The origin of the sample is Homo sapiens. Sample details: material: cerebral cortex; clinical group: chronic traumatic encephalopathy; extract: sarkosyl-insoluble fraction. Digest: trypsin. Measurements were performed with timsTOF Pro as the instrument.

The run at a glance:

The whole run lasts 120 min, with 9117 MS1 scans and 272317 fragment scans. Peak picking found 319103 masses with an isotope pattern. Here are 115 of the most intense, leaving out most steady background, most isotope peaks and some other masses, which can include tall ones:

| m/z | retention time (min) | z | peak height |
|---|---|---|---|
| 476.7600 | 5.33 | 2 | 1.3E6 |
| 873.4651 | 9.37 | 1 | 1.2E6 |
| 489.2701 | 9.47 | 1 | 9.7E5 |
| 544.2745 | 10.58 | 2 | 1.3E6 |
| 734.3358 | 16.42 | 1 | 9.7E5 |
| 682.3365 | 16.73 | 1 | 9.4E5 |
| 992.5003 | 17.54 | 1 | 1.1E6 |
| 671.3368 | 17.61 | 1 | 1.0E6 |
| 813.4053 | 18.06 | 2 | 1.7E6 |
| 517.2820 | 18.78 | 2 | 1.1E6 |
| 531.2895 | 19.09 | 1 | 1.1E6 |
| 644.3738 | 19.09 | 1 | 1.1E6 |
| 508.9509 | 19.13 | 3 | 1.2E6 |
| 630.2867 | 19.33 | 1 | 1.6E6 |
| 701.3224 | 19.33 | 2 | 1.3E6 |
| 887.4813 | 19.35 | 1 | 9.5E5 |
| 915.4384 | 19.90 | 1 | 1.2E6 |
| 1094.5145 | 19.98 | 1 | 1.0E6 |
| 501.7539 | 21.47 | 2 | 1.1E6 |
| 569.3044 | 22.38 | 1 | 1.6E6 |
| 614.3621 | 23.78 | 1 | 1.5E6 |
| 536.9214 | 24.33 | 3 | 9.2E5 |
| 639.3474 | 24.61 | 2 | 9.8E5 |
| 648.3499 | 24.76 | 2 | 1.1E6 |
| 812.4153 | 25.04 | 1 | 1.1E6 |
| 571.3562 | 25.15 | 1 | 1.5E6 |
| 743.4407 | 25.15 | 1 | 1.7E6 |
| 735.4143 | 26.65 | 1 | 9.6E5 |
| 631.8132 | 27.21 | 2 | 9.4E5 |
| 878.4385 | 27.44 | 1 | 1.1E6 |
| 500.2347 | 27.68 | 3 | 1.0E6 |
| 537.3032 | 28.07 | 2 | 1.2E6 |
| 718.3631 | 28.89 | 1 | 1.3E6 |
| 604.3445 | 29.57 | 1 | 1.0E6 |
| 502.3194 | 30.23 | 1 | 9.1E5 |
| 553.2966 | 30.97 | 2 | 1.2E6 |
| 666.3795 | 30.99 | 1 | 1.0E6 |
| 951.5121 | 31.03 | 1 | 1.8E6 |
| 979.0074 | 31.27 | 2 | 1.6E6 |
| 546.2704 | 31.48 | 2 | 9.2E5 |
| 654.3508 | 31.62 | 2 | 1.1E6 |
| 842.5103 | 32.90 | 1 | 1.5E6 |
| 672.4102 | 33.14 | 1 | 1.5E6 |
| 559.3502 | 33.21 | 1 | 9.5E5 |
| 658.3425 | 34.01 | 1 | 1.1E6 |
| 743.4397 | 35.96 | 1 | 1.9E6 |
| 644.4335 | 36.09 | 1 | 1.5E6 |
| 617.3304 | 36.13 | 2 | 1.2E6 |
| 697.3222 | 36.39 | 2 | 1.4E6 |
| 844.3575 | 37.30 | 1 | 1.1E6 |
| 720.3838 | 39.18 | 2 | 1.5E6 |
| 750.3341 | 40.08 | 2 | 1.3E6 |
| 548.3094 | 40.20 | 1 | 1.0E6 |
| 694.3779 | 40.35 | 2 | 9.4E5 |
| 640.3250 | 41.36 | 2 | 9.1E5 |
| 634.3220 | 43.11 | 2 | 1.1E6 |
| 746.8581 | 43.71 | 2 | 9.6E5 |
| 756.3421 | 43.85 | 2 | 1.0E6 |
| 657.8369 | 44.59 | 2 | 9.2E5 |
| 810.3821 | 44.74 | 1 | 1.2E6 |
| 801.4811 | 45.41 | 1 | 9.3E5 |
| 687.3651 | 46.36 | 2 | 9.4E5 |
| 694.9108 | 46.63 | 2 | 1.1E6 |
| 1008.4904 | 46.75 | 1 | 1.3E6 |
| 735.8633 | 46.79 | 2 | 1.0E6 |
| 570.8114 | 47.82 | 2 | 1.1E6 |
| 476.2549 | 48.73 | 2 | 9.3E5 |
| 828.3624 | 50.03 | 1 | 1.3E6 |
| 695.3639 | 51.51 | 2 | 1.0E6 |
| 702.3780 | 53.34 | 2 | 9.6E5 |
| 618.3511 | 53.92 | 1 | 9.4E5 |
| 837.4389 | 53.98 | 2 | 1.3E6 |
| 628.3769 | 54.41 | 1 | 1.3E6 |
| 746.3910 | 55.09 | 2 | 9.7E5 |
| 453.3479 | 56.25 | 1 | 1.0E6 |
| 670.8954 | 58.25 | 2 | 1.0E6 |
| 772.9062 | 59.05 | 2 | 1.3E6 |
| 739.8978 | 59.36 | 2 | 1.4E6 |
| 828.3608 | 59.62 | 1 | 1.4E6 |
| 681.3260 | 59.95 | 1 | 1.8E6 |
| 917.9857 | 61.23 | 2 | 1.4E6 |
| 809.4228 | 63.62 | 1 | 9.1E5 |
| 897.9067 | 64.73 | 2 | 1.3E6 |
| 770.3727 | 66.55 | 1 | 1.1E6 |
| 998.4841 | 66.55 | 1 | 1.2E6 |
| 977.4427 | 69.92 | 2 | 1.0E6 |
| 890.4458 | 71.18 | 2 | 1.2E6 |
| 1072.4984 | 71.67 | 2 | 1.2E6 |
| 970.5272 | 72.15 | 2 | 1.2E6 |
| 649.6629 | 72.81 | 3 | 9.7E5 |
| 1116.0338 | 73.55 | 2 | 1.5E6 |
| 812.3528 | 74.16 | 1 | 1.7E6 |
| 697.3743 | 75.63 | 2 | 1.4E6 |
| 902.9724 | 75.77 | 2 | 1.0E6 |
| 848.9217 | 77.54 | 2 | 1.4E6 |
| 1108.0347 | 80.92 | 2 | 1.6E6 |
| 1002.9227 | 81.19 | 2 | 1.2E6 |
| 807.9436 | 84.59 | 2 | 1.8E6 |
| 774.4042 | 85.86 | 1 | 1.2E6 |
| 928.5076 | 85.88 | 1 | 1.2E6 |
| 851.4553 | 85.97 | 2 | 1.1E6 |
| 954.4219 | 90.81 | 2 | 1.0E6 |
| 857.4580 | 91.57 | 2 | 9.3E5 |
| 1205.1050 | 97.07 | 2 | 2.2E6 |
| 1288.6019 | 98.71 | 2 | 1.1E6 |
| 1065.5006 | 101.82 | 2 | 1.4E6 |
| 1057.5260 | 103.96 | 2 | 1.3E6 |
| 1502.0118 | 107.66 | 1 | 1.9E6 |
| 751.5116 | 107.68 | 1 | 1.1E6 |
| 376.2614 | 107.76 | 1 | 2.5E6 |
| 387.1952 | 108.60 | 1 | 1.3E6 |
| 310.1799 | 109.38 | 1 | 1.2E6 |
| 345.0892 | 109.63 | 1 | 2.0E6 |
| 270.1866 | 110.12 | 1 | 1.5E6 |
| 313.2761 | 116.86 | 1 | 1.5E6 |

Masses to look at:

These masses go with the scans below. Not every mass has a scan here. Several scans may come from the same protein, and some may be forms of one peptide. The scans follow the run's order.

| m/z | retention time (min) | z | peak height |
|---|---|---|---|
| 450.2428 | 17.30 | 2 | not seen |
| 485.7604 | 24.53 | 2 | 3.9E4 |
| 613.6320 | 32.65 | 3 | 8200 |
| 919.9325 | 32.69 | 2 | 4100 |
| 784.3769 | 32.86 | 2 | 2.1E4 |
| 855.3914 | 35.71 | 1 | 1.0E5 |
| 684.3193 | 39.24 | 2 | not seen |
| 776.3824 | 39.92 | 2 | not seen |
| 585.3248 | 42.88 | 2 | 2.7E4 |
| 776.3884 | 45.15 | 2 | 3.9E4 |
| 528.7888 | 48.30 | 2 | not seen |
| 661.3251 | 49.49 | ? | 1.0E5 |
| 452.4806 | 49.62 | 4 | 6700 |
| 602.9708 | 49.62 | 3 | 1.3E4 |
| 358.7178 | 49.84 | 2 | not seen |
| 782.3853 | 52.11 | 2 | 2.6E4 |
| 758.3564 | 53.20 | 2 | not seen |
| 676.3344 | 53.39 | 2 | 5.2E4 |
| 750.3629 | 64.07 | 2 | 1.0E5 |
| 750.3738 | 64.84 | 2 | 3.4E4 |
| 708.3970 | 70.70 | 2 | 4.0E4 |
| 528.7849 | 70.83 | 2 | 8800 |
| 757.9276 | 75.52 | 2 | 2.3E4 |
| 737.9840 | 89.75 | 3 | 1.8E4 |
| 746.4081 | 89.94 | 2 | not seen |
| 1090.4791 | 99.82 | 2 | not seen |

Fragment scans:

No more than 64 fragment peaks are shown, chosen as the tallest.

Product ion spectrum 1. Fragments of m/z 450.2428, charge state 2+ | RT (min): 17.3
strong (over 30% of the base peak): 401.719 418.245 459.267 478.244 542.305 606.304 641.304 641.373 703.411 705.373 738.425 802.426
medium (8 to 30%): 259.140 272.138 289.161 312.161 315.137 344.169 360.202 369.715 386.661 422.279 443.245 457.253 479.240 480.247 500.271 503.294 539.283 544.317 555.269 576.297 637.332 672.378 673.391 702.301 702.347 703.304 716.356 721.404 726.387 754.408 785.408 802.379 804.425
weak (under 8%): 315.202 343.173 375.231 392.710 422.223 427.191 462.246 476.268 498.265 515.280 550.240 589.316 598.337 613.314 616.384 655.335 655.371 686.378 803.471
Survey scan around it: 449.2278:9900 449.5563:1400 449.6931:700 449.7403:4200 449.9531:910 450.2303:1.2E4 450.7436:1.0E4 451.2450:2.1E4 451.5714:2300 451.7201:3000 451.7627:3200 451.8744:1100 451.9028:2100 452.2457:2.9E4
Peak labels: 289.161 -> y3; 360.202 -> y4; 459.267 -> y5; 606.304 -> y6; 705.373 -> y7; 802.426 -> y8; 401.719 -> y8^2; 272.138 -> y3-NH3; 343.173 -> y4-NH3; 542.305 -> y6-CH4SO; 641.373 -> y7-CH4SO; 738.425 -> y8-CH4SO; 785.408 -> y8-NH3; 369.715 -> y8-CH4SO^2; 418.245 -> prec-CH4SO^2
Proposed sequence: PPVM[Oxidation]VAGGR
Chance of being right: 99%
From: Flotillin-1 (FLOT1, O75955)

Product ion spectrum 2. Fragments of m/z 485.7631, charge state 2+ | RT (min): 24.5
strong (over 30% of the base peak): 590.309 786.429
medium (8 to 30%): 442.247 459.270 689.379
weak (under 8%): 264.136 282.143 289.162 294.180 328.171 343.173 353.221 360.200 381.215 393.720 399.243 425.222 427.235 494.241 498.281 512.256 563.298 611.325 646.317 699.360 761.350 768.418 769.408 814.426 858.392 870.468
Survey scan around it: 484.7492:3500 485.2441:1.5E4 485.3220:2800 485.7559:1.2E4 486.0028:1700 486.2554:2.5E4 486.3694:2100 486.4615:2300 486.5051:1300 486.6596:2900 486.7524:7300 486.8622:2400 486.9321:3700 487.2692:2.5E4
Against scan 1, the neutral mass is about 71.04 Da heavier. Recurring here: that scan's y3, y4 and y5.
Peak labels: 289.162 -> y3; 360.200 -> y4; 459.270 -> y5; 590.309 -> y6; 689.379 -> y7; 786.429 -> y8; 393.720 -> y8^2; 442.247 -> y9^2; 282.143 -> b3; 381.215 -> b4; 512.256 -> b5; 611.325 -> b6; 343.173 -> y4-NH3; 769.408 -> y8-NH3; 264.136 -> b3-H2O; 494.241 -> b5-H2O; 353.221 -> a4; 294.180 -> int PPV; 328.171 -> int PVM; 425.222 -> int PPVM; 427.235 -> int PVMV
Proposed sequence: SPPVMVAGGR
Chance of being right: 99%
From: Flotillin-1 (FLOT1, O75955)

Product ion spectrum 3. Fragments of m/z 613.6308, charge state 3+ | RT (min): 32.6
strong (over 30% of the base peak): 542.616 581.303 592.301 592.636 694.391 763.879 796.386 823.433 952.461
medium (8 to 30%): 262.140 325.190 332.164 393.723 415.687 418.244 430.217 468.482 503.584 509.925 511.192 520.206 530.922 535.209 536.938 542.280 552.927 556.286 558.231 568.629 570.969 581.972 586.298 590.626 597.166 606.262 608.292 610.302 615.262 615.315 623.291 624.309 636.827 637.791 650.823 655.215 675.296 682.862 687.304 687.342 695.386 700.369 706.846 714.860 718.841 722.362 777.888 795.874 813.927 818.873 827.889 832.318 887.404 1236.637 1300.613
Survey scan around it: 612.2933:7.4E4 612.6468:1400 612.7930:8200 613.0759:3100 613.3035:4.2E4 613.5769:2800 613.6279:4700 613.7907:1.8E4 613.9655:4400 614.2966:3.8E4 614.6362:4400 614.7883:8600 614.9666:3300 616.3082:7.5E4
Peak labels: 418.244 -> y3; 581.303 -> y4; 694.391 -> y5; 823.433 -> y6; 952.461 -> y7; 718.841 -> y11^2; 827.889 -> y13^2; 332.164 -> b3; 687.304 -> b6; 887.404 -> b8; 818.873 -> y13-H2O^2; 592.301 -> prec-CH4SO^3; 592.636 -> prec-CH4SO^3 13C
Proposed sequence: AIM[Oxidation]AHM[Oxidation]TVEEIYKDR
Chance of being right: 99%
From: Flotillin-1 (FLOT1, O75955)

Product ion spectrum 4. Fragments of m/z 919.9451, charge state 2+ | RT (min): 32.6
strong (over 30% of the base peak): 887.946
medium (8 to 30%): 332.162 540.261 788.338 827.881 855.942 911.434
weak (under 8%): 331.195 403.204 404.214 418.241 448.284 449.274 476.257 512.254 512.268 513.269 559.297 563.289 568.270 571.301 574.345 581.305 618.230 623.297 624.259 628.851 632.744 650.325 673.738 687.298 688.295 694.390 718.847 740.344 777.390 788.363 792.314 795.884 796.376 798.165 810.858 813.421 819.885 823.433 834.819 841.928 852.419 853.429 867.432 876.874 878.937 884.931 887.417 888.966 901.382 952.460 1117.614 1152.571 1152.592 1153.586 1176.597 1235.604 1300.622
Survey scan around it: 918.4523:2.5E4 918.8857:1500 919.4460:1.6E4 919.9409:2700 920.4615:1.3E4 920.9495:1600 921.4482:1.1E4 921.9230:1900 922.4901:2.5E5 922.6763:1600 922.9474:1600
Same neutral mass as scan 3, at another charge and at about the same time. Shared peaks include scan 3's b6, b8, y3, y4, y5, y6, y11^2 and y13^2.
Peak labels: 418.241 -> y3; 581.305 -> y4; 694.390 -> y5; 823.433 -> y6; 1152.592 -> y9; 650.325 -> y10^2; 718.847 -> y11^2; 827.881 -> y13^2; 332.162 -> b3; 403.204 -> b4; 540.261 -> b5; 687.298 -> b6; 788.338 -> b7; 887.417 -> b8; 563.289 -> y4-H2O; 795.884 -> y13-CH4SO^2; 623.297 -> b6-CH4SO; 952.460 -> b9-CH4SO; 512.268 -> a5; 887.946 -> prec-CH4SO^2; 911.434 -> prec-NH3^2
Proposed sequence: AIM[Oxidation]AHM[Oxidation]TVEEIYKDR
Chance of being right: 99%
From: Flotillin-1 (FLOT1, O75955)

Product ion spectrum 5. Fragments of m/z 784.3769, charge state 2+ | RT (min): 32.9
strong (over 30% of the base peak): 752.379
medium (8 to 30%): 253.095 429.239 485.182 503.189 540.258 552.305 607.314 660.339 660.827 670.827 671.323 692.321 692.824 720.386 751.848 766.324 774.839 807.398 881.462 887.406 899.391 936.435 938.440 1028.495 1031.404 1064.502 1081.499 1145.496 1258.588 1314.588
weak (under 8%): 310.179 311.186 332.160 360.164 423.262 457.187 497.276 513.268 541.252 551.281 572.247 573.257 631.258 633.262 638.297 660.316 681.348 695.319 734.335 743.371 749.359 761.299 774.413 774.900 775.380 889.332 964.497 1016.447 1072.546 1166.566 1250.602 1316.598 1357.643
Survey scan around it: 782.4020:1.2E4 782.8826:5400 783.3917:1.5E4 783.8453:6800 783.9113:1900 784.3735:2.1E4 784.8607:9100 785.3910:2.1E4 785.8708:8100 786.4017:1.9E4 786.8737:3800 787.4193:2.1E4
Compared with scan 3, this peptide measures about 271.13 Da lighter. The peaks in common include scan 3's b3 and b8. Moved by the same mass, divided by the ion's charge: that scan's y4 to 310.179 (y2 here), y5 to 423.262 (y3 here), y6 to 552.305 (y4 here), y13^2 to 692.321 (y11^2 here).
Peak labels: 310.179 -> y2; 423.262 -> y3; 552.305 -> y4; 681.348 -> y5; 881.462 -> y7; 1028.495 -> y8; 692.321 -> y11^2; 332.160 -> b3; 540.258 -> b5; 887.406 -> b8; 1016.447 -> b9; 1145.496 -> b10; 573.257 -> b10^2; 1258.588 -> b11; 964.497 -> y8-CH4SO; 660.316 -> y11-CH4SO^2; 1081.499 -> b10-CH4SO; 1357.643 -> b12-CH4SO; 752.379 -> prec-CH4SO^2; 775.380 -> prec-H2O^2; 457.187 -> int AHM[Oxidation]T; 692.824 -> y11^2 13C
Proposed sequence: AIM[Oxidation]AHM[Oxidation]TVEEIYK
Chance of being right: 99%
From: Flotillin-1 (FLOT1, O75955)
Likely also present: DHSYQEEAAM[Oxidation]ELK, 2+, precursor 783.84. Ions: 253.095 -> b2; 503.189 -> b4; 607.314 -> y5; 807.398 -> y7; 889.332 -> b7; 936.435 -> y8; 1031.404 -> b9; 1064.502 -> y9; 1314.588 -> y11

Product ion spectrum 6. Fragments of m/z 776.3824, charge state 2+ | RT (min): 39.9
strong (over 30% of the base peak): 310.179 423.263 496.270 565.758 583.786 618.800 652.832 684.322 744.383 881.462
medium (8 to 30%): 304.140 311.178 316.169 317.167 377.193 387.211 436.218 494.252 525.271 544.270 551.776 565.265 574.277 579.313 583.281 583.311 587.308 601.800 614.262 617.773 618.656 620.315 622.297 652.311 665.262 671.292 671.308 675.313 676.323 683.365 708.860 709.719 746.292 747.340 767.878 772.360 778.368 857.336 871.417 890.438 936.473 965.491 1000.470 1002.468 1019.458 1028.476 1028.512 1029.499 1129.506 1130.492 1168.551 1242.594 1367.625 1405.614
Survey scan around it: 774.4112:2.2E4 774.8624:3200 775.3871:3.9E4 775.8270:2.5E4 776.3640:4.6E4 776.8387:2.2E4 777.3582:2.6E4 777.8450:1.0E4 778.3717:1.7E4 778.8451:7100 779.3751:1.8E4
Against scan 5, this peptide measures about 15.99 Da lighter. Recurring here: scan 5's y2, y3, y7 and y8. Shifted by that mass, divided by the ion's charge: that scan's b3 to 316.169, b8 to 871.417, b9 to 1000.470, b10 to 1129.506, b10^2 to 565.265.
Peak labels: 310.179 -> y2; 423.263 -> y3; 881.462 -> y7; 1028.512 -> y8; 583.281 -> y9^2; 618.800 -> y10^2; 1367.625 -> y11; 684.322 -> y11^2; 316.169 -> b3; 387.211 -> b4; 671.308 -> b6; 772.360 -> b7; 871.417 -> b8; 436.218 -> b8^2; 1000.470 -> b9; 1129.506 -> b10; 565.265 -> b10^2; 1242.594 -> b11; 574.277 -> y9-H2O^2; 675.313 -> y11-H2O^2; 936.473 -> b9-CH4SO; 744.383 -> prec-CH4SO^2; 767.878 -> prec-NH3^2; 583.786 -> y9^2 13C
Proposed sequence: AIMAHM[Oxidation]TVEEIYK
Chance of being right: 99%
From: Flotillin-1 (FLOT1, O75955)

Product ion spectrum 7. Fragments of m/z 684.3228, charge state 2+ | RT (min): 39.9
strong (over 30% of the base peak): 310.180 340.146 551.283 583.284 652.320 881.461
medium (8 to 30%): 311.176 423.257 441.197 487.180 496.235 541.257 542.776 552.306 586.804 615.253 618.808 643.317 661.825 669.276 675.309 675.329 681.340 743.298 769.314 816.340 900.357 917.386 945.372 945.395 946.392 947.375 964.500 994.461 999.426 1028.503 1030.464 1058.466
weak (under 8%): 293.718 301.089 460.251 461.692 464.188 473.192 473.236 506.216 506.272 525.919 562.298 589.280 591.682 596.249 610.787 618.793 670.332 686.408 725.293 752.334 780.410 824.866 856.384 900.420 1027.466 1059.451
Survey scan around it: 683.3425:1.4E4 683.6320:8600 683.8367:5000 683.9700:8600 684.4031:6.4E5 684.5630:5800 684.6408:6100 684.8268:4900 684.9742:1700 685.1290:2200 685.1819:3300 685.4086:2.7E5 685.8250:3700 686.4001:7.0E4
Relative to scan 6, the neutral mass is about 184.12 Da lighter. Recurring here: that scan's y2, y3, y7, y8, y9^2 and y10^2. Moved by the same mass: that scan's b6 to 487.180 (b4 here), b9 to 816.340 (b7 here), b10 to 945.372 (b8 here), b11 to 1058.466 (b9 here).
Peak labels: 310.180 -> y2; 423.257 -> y3; 552.306 -> y4; 681.340 -> y5; 780.410 -> y6; 881.461 -> y7; 1028.503 -> y8; 583.284 -> y9^2; 618.793 -> y10^2; 340.146 -> b3; 487.180 -> b4; 816.340 -> b7; 945.372 -> b8; 473.192 -> b8^2; 1058.466 -> b9; 964.500 -> y8-CH4SO; 551.283 -> y9-CH4SO^2; 586.804 -> y10-CH4SO^2; 669.276 -> b6-H2O; 464.188 -> b8-H2O^2; 994.461 -> b9-CH4SO; 917.386 -> a8; 1030.464 -> a9; 652.320 -> prec-CH4SO^2; 675.309 -> prec-H2O^2
Proposed sequence: MAHM[Oxidation]TVEEIYK
Chance of being right: 99%
From: Flotillin-1 (FLOT1, O75955)

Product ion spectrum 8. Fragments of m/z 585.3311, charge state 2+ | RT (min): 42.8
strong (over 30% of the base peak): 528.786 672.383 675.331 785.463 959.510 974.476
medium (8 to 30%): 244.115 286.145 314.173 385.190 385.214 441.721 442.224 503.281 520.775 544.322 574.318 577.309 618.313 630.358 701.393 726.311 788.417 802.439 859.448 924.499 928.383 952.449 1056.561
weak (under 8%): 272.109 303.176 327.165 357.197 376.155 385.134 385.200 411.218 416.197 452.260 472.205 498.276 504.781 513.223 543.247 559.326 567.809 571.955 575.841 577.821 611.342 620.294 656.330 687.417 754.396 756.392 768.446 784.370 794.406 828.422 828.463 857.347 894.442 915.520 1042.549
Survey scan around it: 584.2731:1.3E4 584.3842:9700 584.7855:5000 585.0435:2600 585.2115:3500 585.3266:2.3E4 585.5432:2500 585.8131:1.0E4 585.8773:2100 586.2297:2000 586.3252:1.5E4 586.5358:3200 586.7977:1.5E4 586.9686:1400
Peak labels: 303.176 -> y2; 544.322 -> y4; 672.383 -> y5; 785.463 -> y6; 959.510 -> y7; 1056.561 -> y8; 528.786 -> y8^2; 385.190 -> b3; 498.276 -> b4; 754.396 -> b6; 768.446 -> y6-NH3; 357.197 -> a3; 272.109 -> int PC[Propionamide]; 416.197 -> int C[Propionamide]IQ
Proposed sequence: LPC[Propionamide]IQQIQR
Chance of being right: 99%
From: Flotillin-1 (FLOT1, O75955)

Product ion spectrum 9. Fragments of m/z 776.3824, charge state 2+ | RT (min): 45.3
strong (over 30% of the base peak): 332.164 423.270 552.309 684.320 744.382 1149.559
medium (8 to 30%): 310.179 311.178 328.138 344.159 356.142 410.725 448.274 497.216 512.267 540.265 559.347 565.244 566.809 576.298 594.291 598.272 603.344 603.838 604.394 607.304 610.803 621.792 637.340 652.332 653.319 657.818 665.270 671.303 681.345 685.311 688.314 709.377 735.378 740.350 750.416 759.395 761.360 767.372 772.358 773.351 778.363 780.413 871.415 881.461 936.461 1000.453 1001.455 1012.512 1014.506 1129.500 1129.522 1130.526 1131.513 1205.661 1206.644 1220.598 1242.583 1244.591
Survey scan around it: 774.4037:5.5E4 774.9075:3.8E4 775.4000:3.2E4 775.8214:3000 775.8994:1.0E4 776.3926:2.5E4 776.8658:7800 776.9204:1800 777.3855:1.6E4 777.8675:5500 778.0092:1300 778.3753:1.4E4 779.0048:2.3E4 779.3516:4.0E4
The same precursor as scan 6, but 5 min later. A modification may sit on another residue here, which would move the fragments between the two sites. Shared peaks include scan 6's b6, b8, b9, b10, b11, y2, y7 and y11^2.
Peak labels: 310.179 -> y2; 681.345 -> y5; 780.413 -> y6; 881.461 -> y7; 1149.559 -> y9; 1220.598 -> y10; 610.803 -> y10^2; 684.320 -> y11^2; 332.164 -> b3; 540.265 -> b5; 671.303 -> b6; 871.415 -> b8; 1000.453 -> b9; 1129.500 -> b10; 1242.583 -> b11; 621.792 -> b11^2; 607.304 -> b6-CH4SO; 936.461 -> b9-CH4SO; 512.267 -> a5; 744.382 -> prec-CH4SO^2; 767.372 -> prec-H2O^2; 1001.455 -> b9 13C
Proposed sequence: AIM[Oxidation]AHMTVEEIYK
Chance of being right: 99%
From: Flotillin-1 (FLOT1, O75955)

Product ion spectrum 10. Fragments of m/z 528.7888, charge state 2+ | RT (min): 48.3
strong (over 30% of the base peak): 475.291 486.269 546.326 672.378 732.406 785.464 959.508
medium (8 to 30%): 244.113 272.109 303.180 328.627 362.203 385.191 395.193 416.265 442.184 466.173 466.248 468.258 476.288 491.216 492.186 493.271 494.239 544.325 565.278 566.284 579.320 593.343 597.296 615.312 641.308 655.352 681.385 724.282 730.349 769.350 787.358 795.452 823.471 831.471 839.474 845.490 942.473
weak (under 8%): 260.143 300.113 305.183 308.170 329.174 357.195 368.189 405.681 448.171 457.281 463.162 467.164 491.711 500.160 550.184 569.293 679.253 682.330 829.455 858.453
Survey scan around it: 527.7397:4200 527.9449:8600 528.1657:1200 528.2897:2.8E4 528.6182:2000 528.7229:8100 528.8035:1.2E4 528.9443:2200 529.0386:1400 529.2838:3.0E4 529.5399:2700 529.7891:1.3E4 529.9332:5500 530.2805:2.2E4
Compared with scan 8, the neutral mass is about 113.08 Da lighter. Recurring here: that scan's y2, y4, y5, y6 and y7. Moved by the same mass: scan 8's b3 to 272.109 (b2 here), b4 to 385.191 (b3 here), b6 to 641.308 (b5 here).
Peak labels: 303.180 -> y2; 416.265 -> y3; 544.325 -> y4; 672.378 -> y5; 785.464 -> y6; 959.508 -> y7; 272.109 -> b2; 385.191 -> b3; 641.308 -> b5; 655.352 -> y5-NH3; 942.473 -> y7-NH3; 244.113 -> a2; 357.195 -> a3
Proposed sequence: PC[Propionamide]IQQIQR
Chance of being right: 99%
From: Flotillin-1 (FLOT1, O75955)

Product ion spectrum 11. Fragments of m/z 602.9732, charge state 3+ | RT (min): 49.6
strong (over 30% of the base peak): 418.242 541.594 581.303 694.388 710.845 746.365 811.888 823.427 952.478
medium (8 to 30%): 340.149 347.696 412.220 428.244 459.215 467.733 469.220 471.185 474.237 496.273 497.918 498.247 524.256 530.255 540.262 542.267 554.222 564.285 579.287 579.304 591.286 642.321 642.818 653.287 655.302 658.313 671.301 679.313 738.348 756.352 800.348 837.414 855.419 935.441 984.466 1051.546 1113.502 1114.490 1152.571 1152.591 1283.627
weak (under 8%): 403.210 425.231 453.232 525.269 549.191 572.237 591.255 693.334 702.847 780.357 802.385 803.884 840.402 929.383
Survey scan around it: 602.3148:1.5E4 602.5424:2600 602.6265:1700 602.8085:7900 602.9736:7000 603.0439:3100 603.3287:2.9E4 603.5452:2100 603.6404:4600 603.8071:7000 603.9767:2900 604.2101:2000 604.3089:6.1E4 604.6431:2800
Relative to scan 3, the neutral mass is about 31.97 Da lighter. Shared peaks include scan 3's y3, y4, y5, y6 and y7. Shifted by that mass, divided by the ion's charge: that scan's b8 to 855.419, y13^2 to 811.888.
Peak labels: 418.242 -> y3; 581.303 -> y4; 694.388 -> y5; 347.696 -> y5^2; 823.427 -> y6; 412.220 -> y6^2; 952.478 -> y7; 1051.546 -> y8; 1152.591 -> y9; 1283.627 -> y10; 642.321 -> y10^2; 710.845 -> y11^2; 746.365 -> y12^2; 811.888 -> y13^2; 541.594 -> y13^3; 579.287 -> y14^3; 524.256 -> b5; 655.302 -> b6; 756.352 -> b7; 855.419 -> b8; 984.466 -> b9; 1113.502 -> b10; 564.285 -> y4-NH3; 403.210 -> y6-H2O^2; 935.441 -> y7-NH3; 467.733 -> y7-H2O^2; 738.348 -> b7-H2O; 837.414 -> b8-H2O; 496.273 -> a5; 469.220 -> int HMTV; 471.185 -> int MAHM; 642.818 -> y10^2 13C
Proposed sequence: AIMAHMTVEEIYKDR
Chance of being right: 99%
From: Flotillin-1 (FLOT1, O75955)

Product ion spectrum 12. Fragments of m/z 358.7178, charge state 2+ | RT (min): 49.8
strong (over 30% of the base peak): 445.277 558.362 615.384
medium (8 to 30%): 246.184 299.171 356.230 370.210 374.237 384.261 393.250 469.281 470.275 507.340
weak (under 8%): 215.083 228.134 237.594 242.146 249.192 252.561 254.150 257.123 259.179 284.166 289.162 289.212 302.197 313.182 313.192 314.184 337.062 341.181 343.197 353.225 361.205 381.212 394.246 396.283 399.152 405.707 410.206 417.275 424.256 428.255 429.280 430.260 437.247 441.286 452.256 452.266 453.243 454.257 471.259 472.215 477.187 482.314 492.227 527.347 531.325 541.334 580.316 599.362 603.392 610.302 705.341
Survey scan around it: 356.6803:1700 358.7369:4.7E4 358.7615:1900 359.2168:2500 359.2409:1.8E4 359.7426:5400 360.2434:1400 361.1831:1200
Peak labels: 246.184 -> y2; 374.237 -> y3; 445.277 -> y4; 558.362 -> y5; 615.384 -> y6; 343.197 -> b4; 471.259 -> b5; 356.230 -> y3-H2O; 428.255 -> y4-NH3; 541.334 -> y5-NH3; 254.150 -> b3-H2O; 453.243 -> b5-H2O; 228.134 -> int QV; 299.171 -> int AQV; 370.210 -> int GIAQ
Proposed sequence: TGIAQVK
Chance of being right: 98%
From: Flotillin-1 (FLOT1, O75955)

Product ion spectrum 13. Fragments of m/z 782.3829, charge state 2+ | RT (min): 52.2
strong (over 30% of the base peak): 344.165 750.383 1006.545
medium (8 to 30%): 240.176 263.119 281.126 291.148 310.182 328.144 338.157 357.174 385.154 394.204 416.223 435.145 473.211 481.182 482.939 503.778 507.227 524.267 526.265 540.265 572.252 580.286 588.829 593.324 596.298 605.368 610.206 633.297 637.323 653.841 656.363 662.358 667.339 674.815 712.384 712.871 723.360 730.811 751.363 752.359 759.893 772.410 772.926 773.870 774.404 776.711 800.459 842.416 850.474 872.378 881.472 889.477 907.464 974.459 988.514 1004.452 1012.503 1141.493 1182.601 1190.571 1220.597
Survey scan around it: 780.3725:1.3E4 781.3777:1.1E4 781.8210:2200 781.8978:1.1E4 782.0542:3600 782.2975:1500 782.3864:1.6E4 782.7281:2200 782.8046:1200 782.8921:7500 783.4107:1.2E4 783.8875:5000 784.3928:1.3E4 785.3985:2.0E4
Peak labels: 310.182 -> y2; 881.472 -> y7; 1012.503 -> y8; 1220.597 -> y10; 344.165 -> b3; 1141.493 -> b10; 773.870 -> prec-NH3^2
Proposed sequence: [Formyl]-AIMAHMTVEEIYK
Chance of being right: 40%
Also possible: anything else (prob. 60%)
From: Flotillin-1 (FLOT1, O75955), if the peptide is right

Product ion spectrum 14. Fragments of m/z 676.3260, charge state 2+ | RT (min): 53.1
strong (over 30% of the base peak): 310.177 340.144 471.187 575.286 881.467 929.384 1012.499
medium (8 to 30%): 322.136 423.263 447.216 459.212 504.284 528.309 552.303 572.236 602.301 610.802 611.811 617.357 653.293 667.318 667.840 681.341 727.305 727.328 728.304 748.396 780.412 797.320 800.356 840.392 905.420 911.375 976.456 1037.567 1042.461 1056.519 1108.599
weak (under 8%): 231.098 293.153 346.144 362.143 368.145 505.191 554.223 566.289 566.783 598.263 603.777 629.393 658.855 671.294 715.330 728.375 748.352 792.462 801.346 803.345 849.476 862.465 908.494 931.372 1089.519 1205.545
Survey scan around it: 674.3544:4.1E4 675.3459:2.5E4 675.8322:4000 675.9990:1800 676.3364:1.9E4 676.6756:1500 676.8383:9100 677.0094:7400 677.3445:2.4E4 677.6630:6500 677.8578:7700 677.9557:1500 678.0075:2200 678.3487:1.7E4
Against scan 7, the neutral mass is about 15.99 Da lighter. The peaks in common include scan 7's b3, y2, y3, y4, y5, y6 and y7. Shifted by that mass: that scan's b4 to 471.187, b7 to 800.356, b8 to 929.384, b9 to 1042.461, y8 to 1012.499.
Peak labels: 310.177 -> y2; 423.263 -> y3; 552.303 -> y4; 681.341 -> y5; 780.412 -> y6; 881.467 -> y7; 1012.499 -> y8; 575.286 -> y9^2; 610.802 -> y10^2; 340.144 -> b3; 471.187 -> b4; 572.236 -> b5; 671.294 -> b6; 800.356 -> b7; 929.384 -> b8; 1042.461 -> b9; 1205.545 -> b10; 293.153 -> y2-NH3; 566.289 -> y9-H2O^2; 602.301 -> y10-NH3^2; 322.136 -> b3-H2O; 554.223 -> b5-H2O; 653.293 -> b6-H2O; 911.375 -> b8-H2O; 667.318 -> prec-H2O^2; 459.212 -> int TVEE
Proposed sequence: MAHMTVEEIYK
Chance of being right: 99%
From: Flotillin-1 (FLOT1, O75955)

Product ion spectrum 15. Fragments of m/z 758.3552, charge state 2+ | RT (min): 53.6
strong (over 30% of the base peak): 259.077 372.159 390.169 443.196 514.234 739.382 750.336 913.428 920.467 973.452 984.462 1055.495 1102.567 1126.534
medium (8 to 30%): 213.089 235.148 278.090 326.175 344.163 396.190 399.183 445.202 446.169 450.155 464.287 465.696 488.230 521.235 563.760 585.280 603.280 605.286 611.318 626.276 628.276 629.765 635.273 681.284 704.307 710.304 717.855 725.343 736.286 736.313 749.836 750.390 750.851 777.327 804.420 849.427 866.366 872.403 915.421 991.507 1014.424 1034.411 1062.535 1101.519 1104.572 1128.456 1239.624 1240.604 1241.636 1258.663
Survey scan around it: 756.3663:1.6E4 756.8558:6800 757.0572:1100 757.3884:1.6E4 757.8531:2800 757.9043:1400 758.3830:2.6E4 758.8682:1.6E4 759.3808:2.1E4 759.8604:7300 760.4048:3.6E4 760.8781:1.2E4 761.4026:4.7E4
Peak labels: 464.287 -> y4; 611.318 -> y5; 739.382 -> y6; 913.428 -> y7; 984.462 -> y8; 1055.495 -> y9; 1126.534 -> y10; 1239.624 -> y11; 390.169 -> b3; 603.280 -> b6; 777.327 -> b7; 849.427 -> y7-CH4SO; 920.467 -> y8-CH4SO; 991.507 -> y9-CH4SO; 1062.535 -> y10-CH4SO; 213.089 -> b2-CH4SO; 259.077 -> b2-H2O; 372.159 -> b3-H2O; 443.196 -> b4-H2O; 514.234 -> b5-H2O; 1034.411 -> b9-H2O; 749.836 -> prec-NH3^2
Proposed sequence: EM[Oxidation]LAAAC[Propionamide]QM[Oxidation]FLGK
Chance of being right: 99%
From: Flotillin-1 (FLOT1, O75955)

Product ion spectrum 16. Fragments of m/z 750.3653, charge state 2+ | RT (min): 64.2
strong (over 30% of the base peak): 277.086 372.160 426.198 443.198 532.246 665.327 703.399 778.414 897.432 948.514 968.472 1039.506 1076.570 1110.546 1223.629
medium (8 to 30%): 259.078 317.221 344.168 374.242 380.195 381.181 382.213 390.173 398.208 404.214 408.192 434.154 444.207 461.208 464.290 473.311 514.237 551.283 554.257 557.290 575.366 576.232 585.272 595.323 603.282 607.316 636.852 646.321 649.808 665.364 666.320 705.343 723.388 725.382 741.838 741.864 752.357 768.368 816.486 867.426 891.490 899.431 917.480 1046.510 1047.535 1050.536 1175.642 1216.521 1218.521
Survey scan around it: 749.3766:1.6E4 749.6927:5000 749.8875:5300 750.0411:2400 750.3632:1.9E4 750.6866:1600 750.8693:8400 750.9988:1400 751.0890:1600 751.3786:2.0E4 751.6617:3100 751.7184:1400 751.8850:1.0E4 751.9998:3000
Relative to scan 15, the neutral mass is about 15.98 Da lighter. Shared peaks include scan 15's b3, b6 and y4. Shifted by that mass: scan 15's y6 to 723.388, y7 to 897.432, y8 to 968.472, y9 to 1039.506, y10 to 1110.546.
Peak labels: 317.221 -> y3; 464.290 -> y4; 595.323 -> y5; 723.388 -> y6; 897.432 -> y7; 968.472 -> y8; 1039.506 -> y9; 1110.546 -> y10; 1223.629 -> y11; 277.086 -> b2; 390.173 -> b3; 461.208 -> b4; 532.246 -> b5; 603.282 -> b6; 259.078 -> b2-H2O; 372.160 -> b3-H2O; 443.198 -> b4-H2O; 514.237 -> b5-H2O; 585.272 -> b6-H2O; 741.838 -> prec-NH3^2; 434.154 -> int C[Propionamide]QM
Proposed sequence: EM[Oxidation]LAAAC[Propionamide]QMFLGK
Chance of being right: 99%
From: Flotillin-1 (FLOT1, O75955)

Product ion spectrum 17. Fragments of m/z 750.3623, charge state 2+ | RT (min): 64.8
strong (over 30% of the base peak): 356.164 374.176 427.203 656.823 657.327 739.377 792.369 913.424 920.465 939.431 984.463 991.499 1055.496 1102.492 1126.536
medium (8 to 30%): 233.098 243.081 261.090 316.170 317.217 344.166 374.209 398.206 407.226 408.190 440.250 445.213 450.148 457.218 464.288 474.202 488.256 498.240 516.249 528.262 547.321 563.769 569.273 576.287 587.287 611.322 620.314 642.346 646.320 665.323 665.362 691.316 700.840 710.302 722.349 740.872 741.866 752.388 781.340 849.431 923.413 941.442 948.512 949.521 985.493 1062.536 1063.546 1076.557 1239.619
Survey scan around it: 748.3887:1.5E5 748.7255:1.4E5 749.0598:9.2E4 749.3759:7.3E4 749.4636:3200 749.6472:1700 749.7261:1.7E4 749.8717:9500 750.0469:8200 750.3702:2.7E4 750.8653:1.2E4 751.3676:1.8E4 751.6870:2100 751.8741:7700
Against scan 15, the neutral mass is about 15.99 Da lighter. Shared peaks include that scan's y4, y5, y6, y7, y8, y9, y10 and y11. Shifted by that mass: scan 15's b3 to 374.176, b6 to 587.287.
Peak labels: 317.217 -> y3; 464.288 -> y4; 611.322 -> y5; 739.377 -> y6; 913.424 -> y7; 457.218 -> y7^2; 984.463 -> y8; 1055.496 -> y9; 528.262 -> y9^2; 1126.536 -> y10; 563.769 -> y10^2; 1239.619 -> y11; 620.314 -> y11^2; 261.090 -> b2; 374.176 -> b3; 445.213 -> b4; 516.249 -> b5; 587.287 -> b6; 547.321 -> y5-CH4SO; 722.349 -> y6-NH3; 849.431 -> y7-CH4SO; 920.465 -> y8-CH4SO; 991.499 -> y9-CH4SO; 1062.536 -> y10-CH4SO; 243.081 -> b2-H2O; 356.164 -> b3-H2O; 427.203 -> b4-H2O; 498.240 -> b5-H2O; 569.273 -> b6-H2O; 233.098 -> a2; 488.256 -> a5; 316.170 -> int MLA; 450.148 -> int C[Propionamide]QM[Oxidation]
Proposed sequence: EMLAAAC[Propionamide]QM[Oxidation]FLGK
Chance of being right: 99%
From: Flotillin-1 (FLOT1, O75955)

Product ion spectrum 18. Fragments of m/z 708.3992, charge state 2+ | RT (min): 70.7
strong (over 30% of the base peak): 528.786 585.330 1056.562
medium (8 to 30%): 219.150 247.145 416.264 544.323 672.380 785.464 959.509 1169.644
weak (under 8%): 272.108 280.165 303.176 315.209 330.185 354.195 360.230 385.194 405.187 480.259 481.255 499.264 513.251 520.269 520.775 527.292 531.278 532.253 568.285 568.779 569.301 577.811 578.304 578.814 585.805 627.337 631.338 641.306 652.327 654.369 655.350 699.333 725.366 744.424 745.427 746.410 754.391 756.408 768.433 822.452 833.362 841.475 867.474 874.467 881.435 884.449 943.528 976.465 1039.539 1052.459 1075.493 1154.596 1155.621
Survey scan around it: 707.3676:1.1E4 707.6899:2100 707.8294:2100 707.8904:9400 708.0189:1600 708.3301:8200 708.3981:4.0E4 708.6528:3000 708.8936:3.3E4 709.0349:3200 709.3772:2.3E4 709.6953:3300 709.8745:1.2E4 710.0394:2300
Compared with scan 8, this peptide measures about 246.14 Da heavier. Shared peaks include scan 8's y2, y4, y5, y6, y7, y8 and y8^2. Shifted by that mass: that scan's b3 to 631.338 (b5 here), b4 to 744.424 (b6 here).
Peak labels: 303.176 -> y2; 416.264 -> y3; 544.323 -> y4; 672.380 -> y5; 785.464 -> y6; 959.509 -> y7; 480.259 -> y7^2; 1056.562 -> y8; 528.786 -> y8^2; 1169.644 -> y9; 585.330 -> y9^2; 247.145 -> b2; 360.230 -> b3; 631.338 -> b5; 744.424 -> b6; 527.292 -> y4-NH3; 655.350 -> y5-NH3; 768.433 -> y6-NH3; 1039.539 -> y8-NH3; 520.269 -> y8-NH3^2; 219.150 -> a2; 272.108 -> int PC[Propionamide]; 385.194 -> int LPC[Propionamide]; 513.251 -> int PC[Propionamide]IQ; 641.306 -> int PC[Propionamide]IQQ; 754.391 -> int PC[Propionamide]IQQI
Proposed sequence: FVLPC[Propionamide]IQQIQR
Chance of being right: 99%
From: Flotillin-1 (FLOT1, O75955)

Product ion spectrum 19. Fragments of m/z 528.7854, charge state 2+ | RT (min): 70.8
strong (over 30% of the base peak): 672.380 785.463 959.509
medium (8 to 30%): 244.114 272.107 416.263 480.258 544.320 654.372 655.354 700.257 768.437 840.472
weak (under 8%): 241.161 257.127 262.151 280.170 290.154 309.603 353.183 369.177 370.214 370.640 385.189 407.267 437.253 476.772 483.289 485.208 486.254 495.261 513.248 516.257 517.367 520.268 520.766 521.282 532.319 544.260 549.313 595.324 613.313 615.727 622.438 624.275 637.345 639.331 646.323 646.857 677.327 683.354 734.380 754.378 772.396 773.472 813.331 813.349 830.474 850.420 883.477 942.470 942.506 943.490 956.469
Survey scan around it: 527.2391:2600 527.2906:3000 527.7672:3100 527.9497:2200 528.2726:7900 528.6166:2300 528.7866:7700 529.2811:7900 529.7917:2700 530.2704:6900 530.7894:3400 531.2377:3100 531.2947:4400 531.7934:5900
Same precursor as scan 10, but 23 min later. The peaks in common include that scan's b2, b3, y3, y4, y5, y6 and y7.
Peak labels: 416.263 -> y3; 544.320 -> y4; 672.380 -> y5; 785.463 -> y6; 959.509 -> y7; 480.258 -> y7^2; 272.107 -> b2; 385.189 -> b3; 513.248 -> b4; 655.354 -> y5-NH3; 768.437 -> y6-NH3; 624.275 -> b5-NH3; 244.114 -> a2; 520.268 -> prec-NH3^2; 257.127 -> int QQ; 483.289 -> int IQQI
Proposed sequence: PC[Propionamide]IQQIQR
Chance of being right: 99%
From: Flotillin-1 (FLOT1, O75955)

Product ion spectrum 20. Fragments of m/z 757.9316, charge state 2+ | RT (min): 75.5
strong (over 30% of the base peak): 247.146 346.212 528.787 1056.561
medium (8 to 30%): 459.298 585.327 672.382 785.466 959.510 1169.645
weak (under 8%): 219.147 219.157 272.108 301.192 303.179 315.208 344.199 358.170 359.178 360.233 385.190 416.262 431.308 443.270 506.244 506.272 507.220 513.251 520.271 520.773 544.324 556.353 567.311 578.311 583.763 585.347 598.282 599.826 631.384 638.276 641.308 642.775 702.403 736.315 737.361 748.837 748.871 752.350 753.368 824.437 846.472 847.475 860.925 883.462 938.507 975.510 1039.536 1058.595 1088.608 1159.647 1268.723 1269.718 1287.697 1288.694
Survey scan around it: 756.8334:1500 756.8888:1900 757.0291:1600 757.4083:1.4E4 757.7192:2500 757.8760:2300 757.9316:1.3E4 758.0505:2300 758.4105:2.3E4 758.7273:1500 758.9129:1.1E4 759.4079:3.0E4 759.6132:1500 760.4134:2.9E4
Compared with scan 18, this peptide measures about 99.06 Da heavier. The peaks in common include that scan's y4, y5, y6, y7, y8, y8^2, y9 and y9^2. Shifted by that mass: scan 18's b2 to 346.212 (b3 here), b3 to 459.298 (b4 here).
Peak labels: 303.179 -> y2; 416.262 -> y3; 544.324 -> y4; 672.382 -> y5; 785.466 -> y6; 959.510 -> y7; 1056.561 -> y8; 528.787 -> y8^2; 1169.645 -> y9; 585.327 -> y9^2; 1268.723 -> y10; 247.146 -> b2; 346.212 -> b3; 459.298 -> b4; 556.353 -> b5; 1039.536 -> y8-NH3; 520.271 -> y8-NH3^2; 219.147 -> a2; 272.108 -> int PC[Propionamide]; 385.190 -> int LPC[Propionamide]; 513.251 -> int PC[Propionamide]IQ; 641.308 -> int PC[Propionamide]IQQ; 1269.718 -> y10 13C
Proposed sequence: VFVLPC[Propionamide]IQQIQR
Chance of being right: 99%
From: Flotillin-1 (FLOT1, O75955)

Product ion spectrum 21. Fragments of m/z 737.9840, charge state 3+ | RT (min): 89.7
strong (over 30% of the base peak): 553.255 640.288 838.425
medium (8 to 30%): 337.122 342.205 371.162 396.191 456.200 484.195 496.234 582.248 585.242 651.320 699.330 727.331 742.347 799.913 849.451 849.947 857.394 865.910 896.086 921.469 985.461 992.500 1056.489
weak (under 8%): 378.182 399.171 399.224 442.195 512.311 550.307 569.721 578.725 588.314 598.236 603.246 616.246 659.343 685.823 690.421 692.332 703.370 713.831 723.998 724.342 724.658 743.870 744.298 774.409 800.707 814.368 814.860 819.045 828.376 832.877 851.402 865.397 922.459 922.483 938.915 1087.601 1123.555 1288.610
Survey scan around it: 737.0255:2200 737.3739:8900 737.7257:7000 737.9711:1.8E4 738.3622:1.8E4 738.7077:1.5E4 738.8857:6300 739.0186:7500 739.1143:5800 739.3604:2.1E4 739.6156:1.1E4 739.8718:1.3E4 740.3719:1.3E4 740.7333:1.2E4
Peak labels: 496.234 -> y3; 553.255 -> y4; 640.288 -> y5; 838.425 -> y7; 985.461 -> y8; 1056.489 -> y9; 727.331 -> y13^2; 337.122 -> b2; 484.195 -> b3; 585.242 -> b4; 921.469 -> y8-CH4SO; 992.500 -> y9-CH4SO; 456.200 -> a3; 378.182 -> int FFT-H2O; 396.191 -> int FFT
Proposed sequence: [Acetyl]-M[Oxidation]FFTC[Propionamide]GPNEAM[Oxidation]VVSGFC[Propionamide]R
Chance of being right: 99%
From: Flotillin-1 (FLOT1, O75955)

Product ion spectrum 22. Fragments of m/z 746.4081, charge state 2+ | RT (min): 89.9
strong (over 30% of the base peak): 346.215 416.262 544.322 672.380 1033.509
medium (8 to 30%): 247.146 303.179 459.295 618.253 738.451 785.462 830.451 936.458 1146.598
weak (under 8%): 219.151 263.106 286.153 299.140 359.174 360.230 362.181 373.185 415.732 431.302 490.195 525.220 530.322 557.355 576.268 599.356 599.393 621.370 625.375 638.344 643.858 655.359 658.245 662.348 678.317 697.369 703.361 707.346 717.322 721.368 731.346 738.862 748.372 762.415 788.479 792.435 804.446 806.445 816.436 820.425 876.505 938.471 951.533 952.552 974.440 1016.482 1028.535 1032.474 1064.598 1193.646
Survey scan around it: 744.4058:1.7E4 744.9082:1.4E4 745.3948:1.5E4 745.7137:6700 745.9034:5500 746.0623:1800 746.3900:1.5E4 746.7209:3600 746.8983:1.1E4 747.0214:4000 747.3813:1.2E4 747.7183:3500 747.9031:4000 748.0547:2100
Relative to scan 20, this peptide measures about 23.05 Da lighter. Recurring here: that scan's b2, b3, b4, y2, y3, y4, y5 and y6. Shifted by that mass: that scan's y7 to 936.458, y8 to 1033.509, y9 to 1146.598.
Peak labels: 303.179 -> y2; 416.262 -> y3; 544.322 -> y4; 672.380 -> y5; 785.462 -> y6; 936.458 -> y7; 1033.509 -> y8; 1146.598 -> y9; 247.146 -> b2; 346.215 -> b3; 459.295 -> b4; 707.346 -> b6; 820.425 -> b7; 286.153 -> y2-NH3; 655.359 -> y5-NH3; 1016.482 -> y8-NH3; 219.151 -> a2; 431.302 -> a4; 792.435 -> a7; 360.230 -> int FVL; 490.195 -> int PC[Trioxidation]IQ; 618.253 -> int PC[Trioxidation]IQQ; 731.346 -> int PC[Trioxidation]IQQI
Proposed sequence: VFVLPC[Trioxidation]IQQIQR
Chance of being right: 90%
From: Flotillin-1 (FLOT1, O75955)

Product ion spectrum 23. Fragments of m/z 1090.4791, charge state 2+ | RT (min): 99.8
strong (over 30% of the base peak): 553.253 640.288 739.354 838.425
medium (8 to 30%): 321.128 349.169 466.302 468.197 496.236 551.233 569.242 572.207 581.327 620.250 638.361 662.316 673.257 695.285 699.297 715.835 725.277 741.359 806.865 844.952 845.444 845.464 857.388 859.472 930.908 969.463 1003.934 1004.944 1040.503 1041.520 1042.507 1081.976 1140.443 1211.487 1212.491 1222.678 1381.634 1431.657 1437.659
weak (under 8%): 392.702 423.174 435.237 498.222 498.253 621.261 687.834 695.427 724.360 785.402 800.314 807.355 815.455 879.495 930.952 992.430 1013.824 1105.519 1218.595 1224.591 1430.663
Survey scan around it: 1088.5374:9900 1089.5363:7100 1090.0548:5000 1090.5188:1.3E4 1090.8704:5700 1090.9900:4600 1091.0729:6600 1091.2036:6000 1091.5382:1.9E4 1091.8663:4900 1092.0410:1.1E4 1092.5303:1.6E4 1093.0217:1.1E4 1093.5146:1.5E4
Compared with scan 21, the neutral mass is about 31.99 Da lighter. Shared peaks include scan 21's y3, y4, y5 and y7.
Peak labels: 349.169 -> y2; 496.236 -> y3; 553.253 -> y4; 640.288 -> y5; 739.354 -> y6; 838.425 -> y7; 969.463 -> y8; 1040.503 -> y9; 1437.659 -> y13; 1003.934 -> y17^2; 321.128 -> b2; 468.197 -> b3; 569.242 -> b4; 800.314 -> b6; 1140.443 -> b9; 1211.487 -> b10; 551.233 -> b4-H2O; 725.277 -> b5-H2O; 1081.976 -> prec-NH3^2; 1212.491 -> b10 13C
Proposed sequence: [Acetyl]-MFFTC[Propionamide]GPNEAMVVSGFC[Propionamide]R
Chance of being right: 99%
From: Flotillin-1 (FLOT1, O75955)

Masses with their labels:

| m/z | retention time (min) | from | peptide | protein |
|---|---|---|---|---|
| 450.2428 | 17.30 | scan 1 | PPVM[Oxidation]VAGGR | FLOT1 |
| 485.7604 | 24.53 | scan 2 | SPPVMVAGGR | FLOT1 |
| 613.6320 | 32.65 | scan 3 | AIM[Oxidation]AHM[Oxidation]TVEEIYKDR | FLOT1 |
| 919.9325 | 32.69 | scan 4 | AIM[Oxidation]AHM[Oxidation]TVEEIYKDR | FLOT1 |
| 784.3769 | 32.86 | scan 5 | AIM[Oxidation]AHM[Oxidation]TVEEIYK | FLOT1 |
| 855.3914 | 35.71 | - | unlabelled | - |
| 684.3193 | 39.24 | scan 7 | MAHM[Oxidation]TVEEIYK | FLOT1 |
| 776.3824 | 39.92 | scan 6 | AIMAHM[Oxidation]TVEEIYK | FLOT1 |
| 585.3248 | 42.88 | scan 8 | LPC[Propionamide]IQQIQR | FLOT1 |
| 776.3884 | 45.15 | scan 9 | AIM[Oxidation]AHMTVEEIYK | FLOT1 |
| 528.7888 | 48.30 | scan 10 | PC[Propionamide]IQQIQR | FLOT1 |
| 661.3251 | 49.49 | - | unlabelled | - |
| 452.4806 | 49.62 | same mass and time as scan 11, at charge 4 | AIMAHMTVEEIYKDR | FLOT1 |
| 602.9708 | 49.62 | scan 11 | AIMAHMTVEEIYKDR | FLOT1 |
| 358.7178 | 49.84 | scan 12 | TGIAQVK | FLOT1 |
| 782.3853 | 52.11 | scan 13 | [Formyl]-AIMAHMTVEEIYK (only a guess) | FLOT1, if the peptide is right |
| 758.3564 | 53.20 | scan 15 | EM[Oxidation]LAAAC[Propionamide]QM[Oxidation]FLGK | FLOT1 |
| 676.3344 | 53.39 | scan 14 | MAHMTVEEIYK | FLOT1 |
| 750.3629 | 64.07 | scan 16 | EM[Oxidation]LAAAC[Propionamide]QMFLGK | FLOT1 |
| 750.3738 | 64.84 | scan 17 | EMLAAAC[Propionamide]QM[Oxidation]FLGK | FLOT1 |
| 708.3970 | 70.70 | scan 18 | FVLPC[Propionamide]IQQIQR | FLOT1 |
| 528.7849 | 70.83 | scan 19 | PC[Propionamide]IQQIQR | FLOT1 |
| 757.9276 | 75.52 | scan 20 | VFVLPC[Propionamide]IQQIQR | FLOT1 |
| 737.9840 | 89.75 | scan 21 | [Acetyl]-M[Oxidation]FFTC[Propionamide]GPNEAM[Oxidation]VVSGFC[Propionamide]R | FLOT1 |
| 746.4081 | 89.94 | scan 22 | VFVLPC[Trioxidation]IQQIQR | FLOT1 |
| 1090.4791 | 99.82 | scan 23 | [Acetyl]-MFFTC[Propionamide]GPNEAMVVSGFC[Propionamide]R | FLOT1 |

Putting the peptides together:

- Scans 1, 2, 3, 4, 5, 6, 7, 8, 9, 10, 11, 12, 14, 15, 16, 17, 18, 19, 20, 21, 22 and 23: 12 peptides of Flotillin-1 (FLOT1, O75955). These scans cover residues 1-40, 66-72, 79-91 and 110-124 of its 427 residues. Scan 13 may belong here too.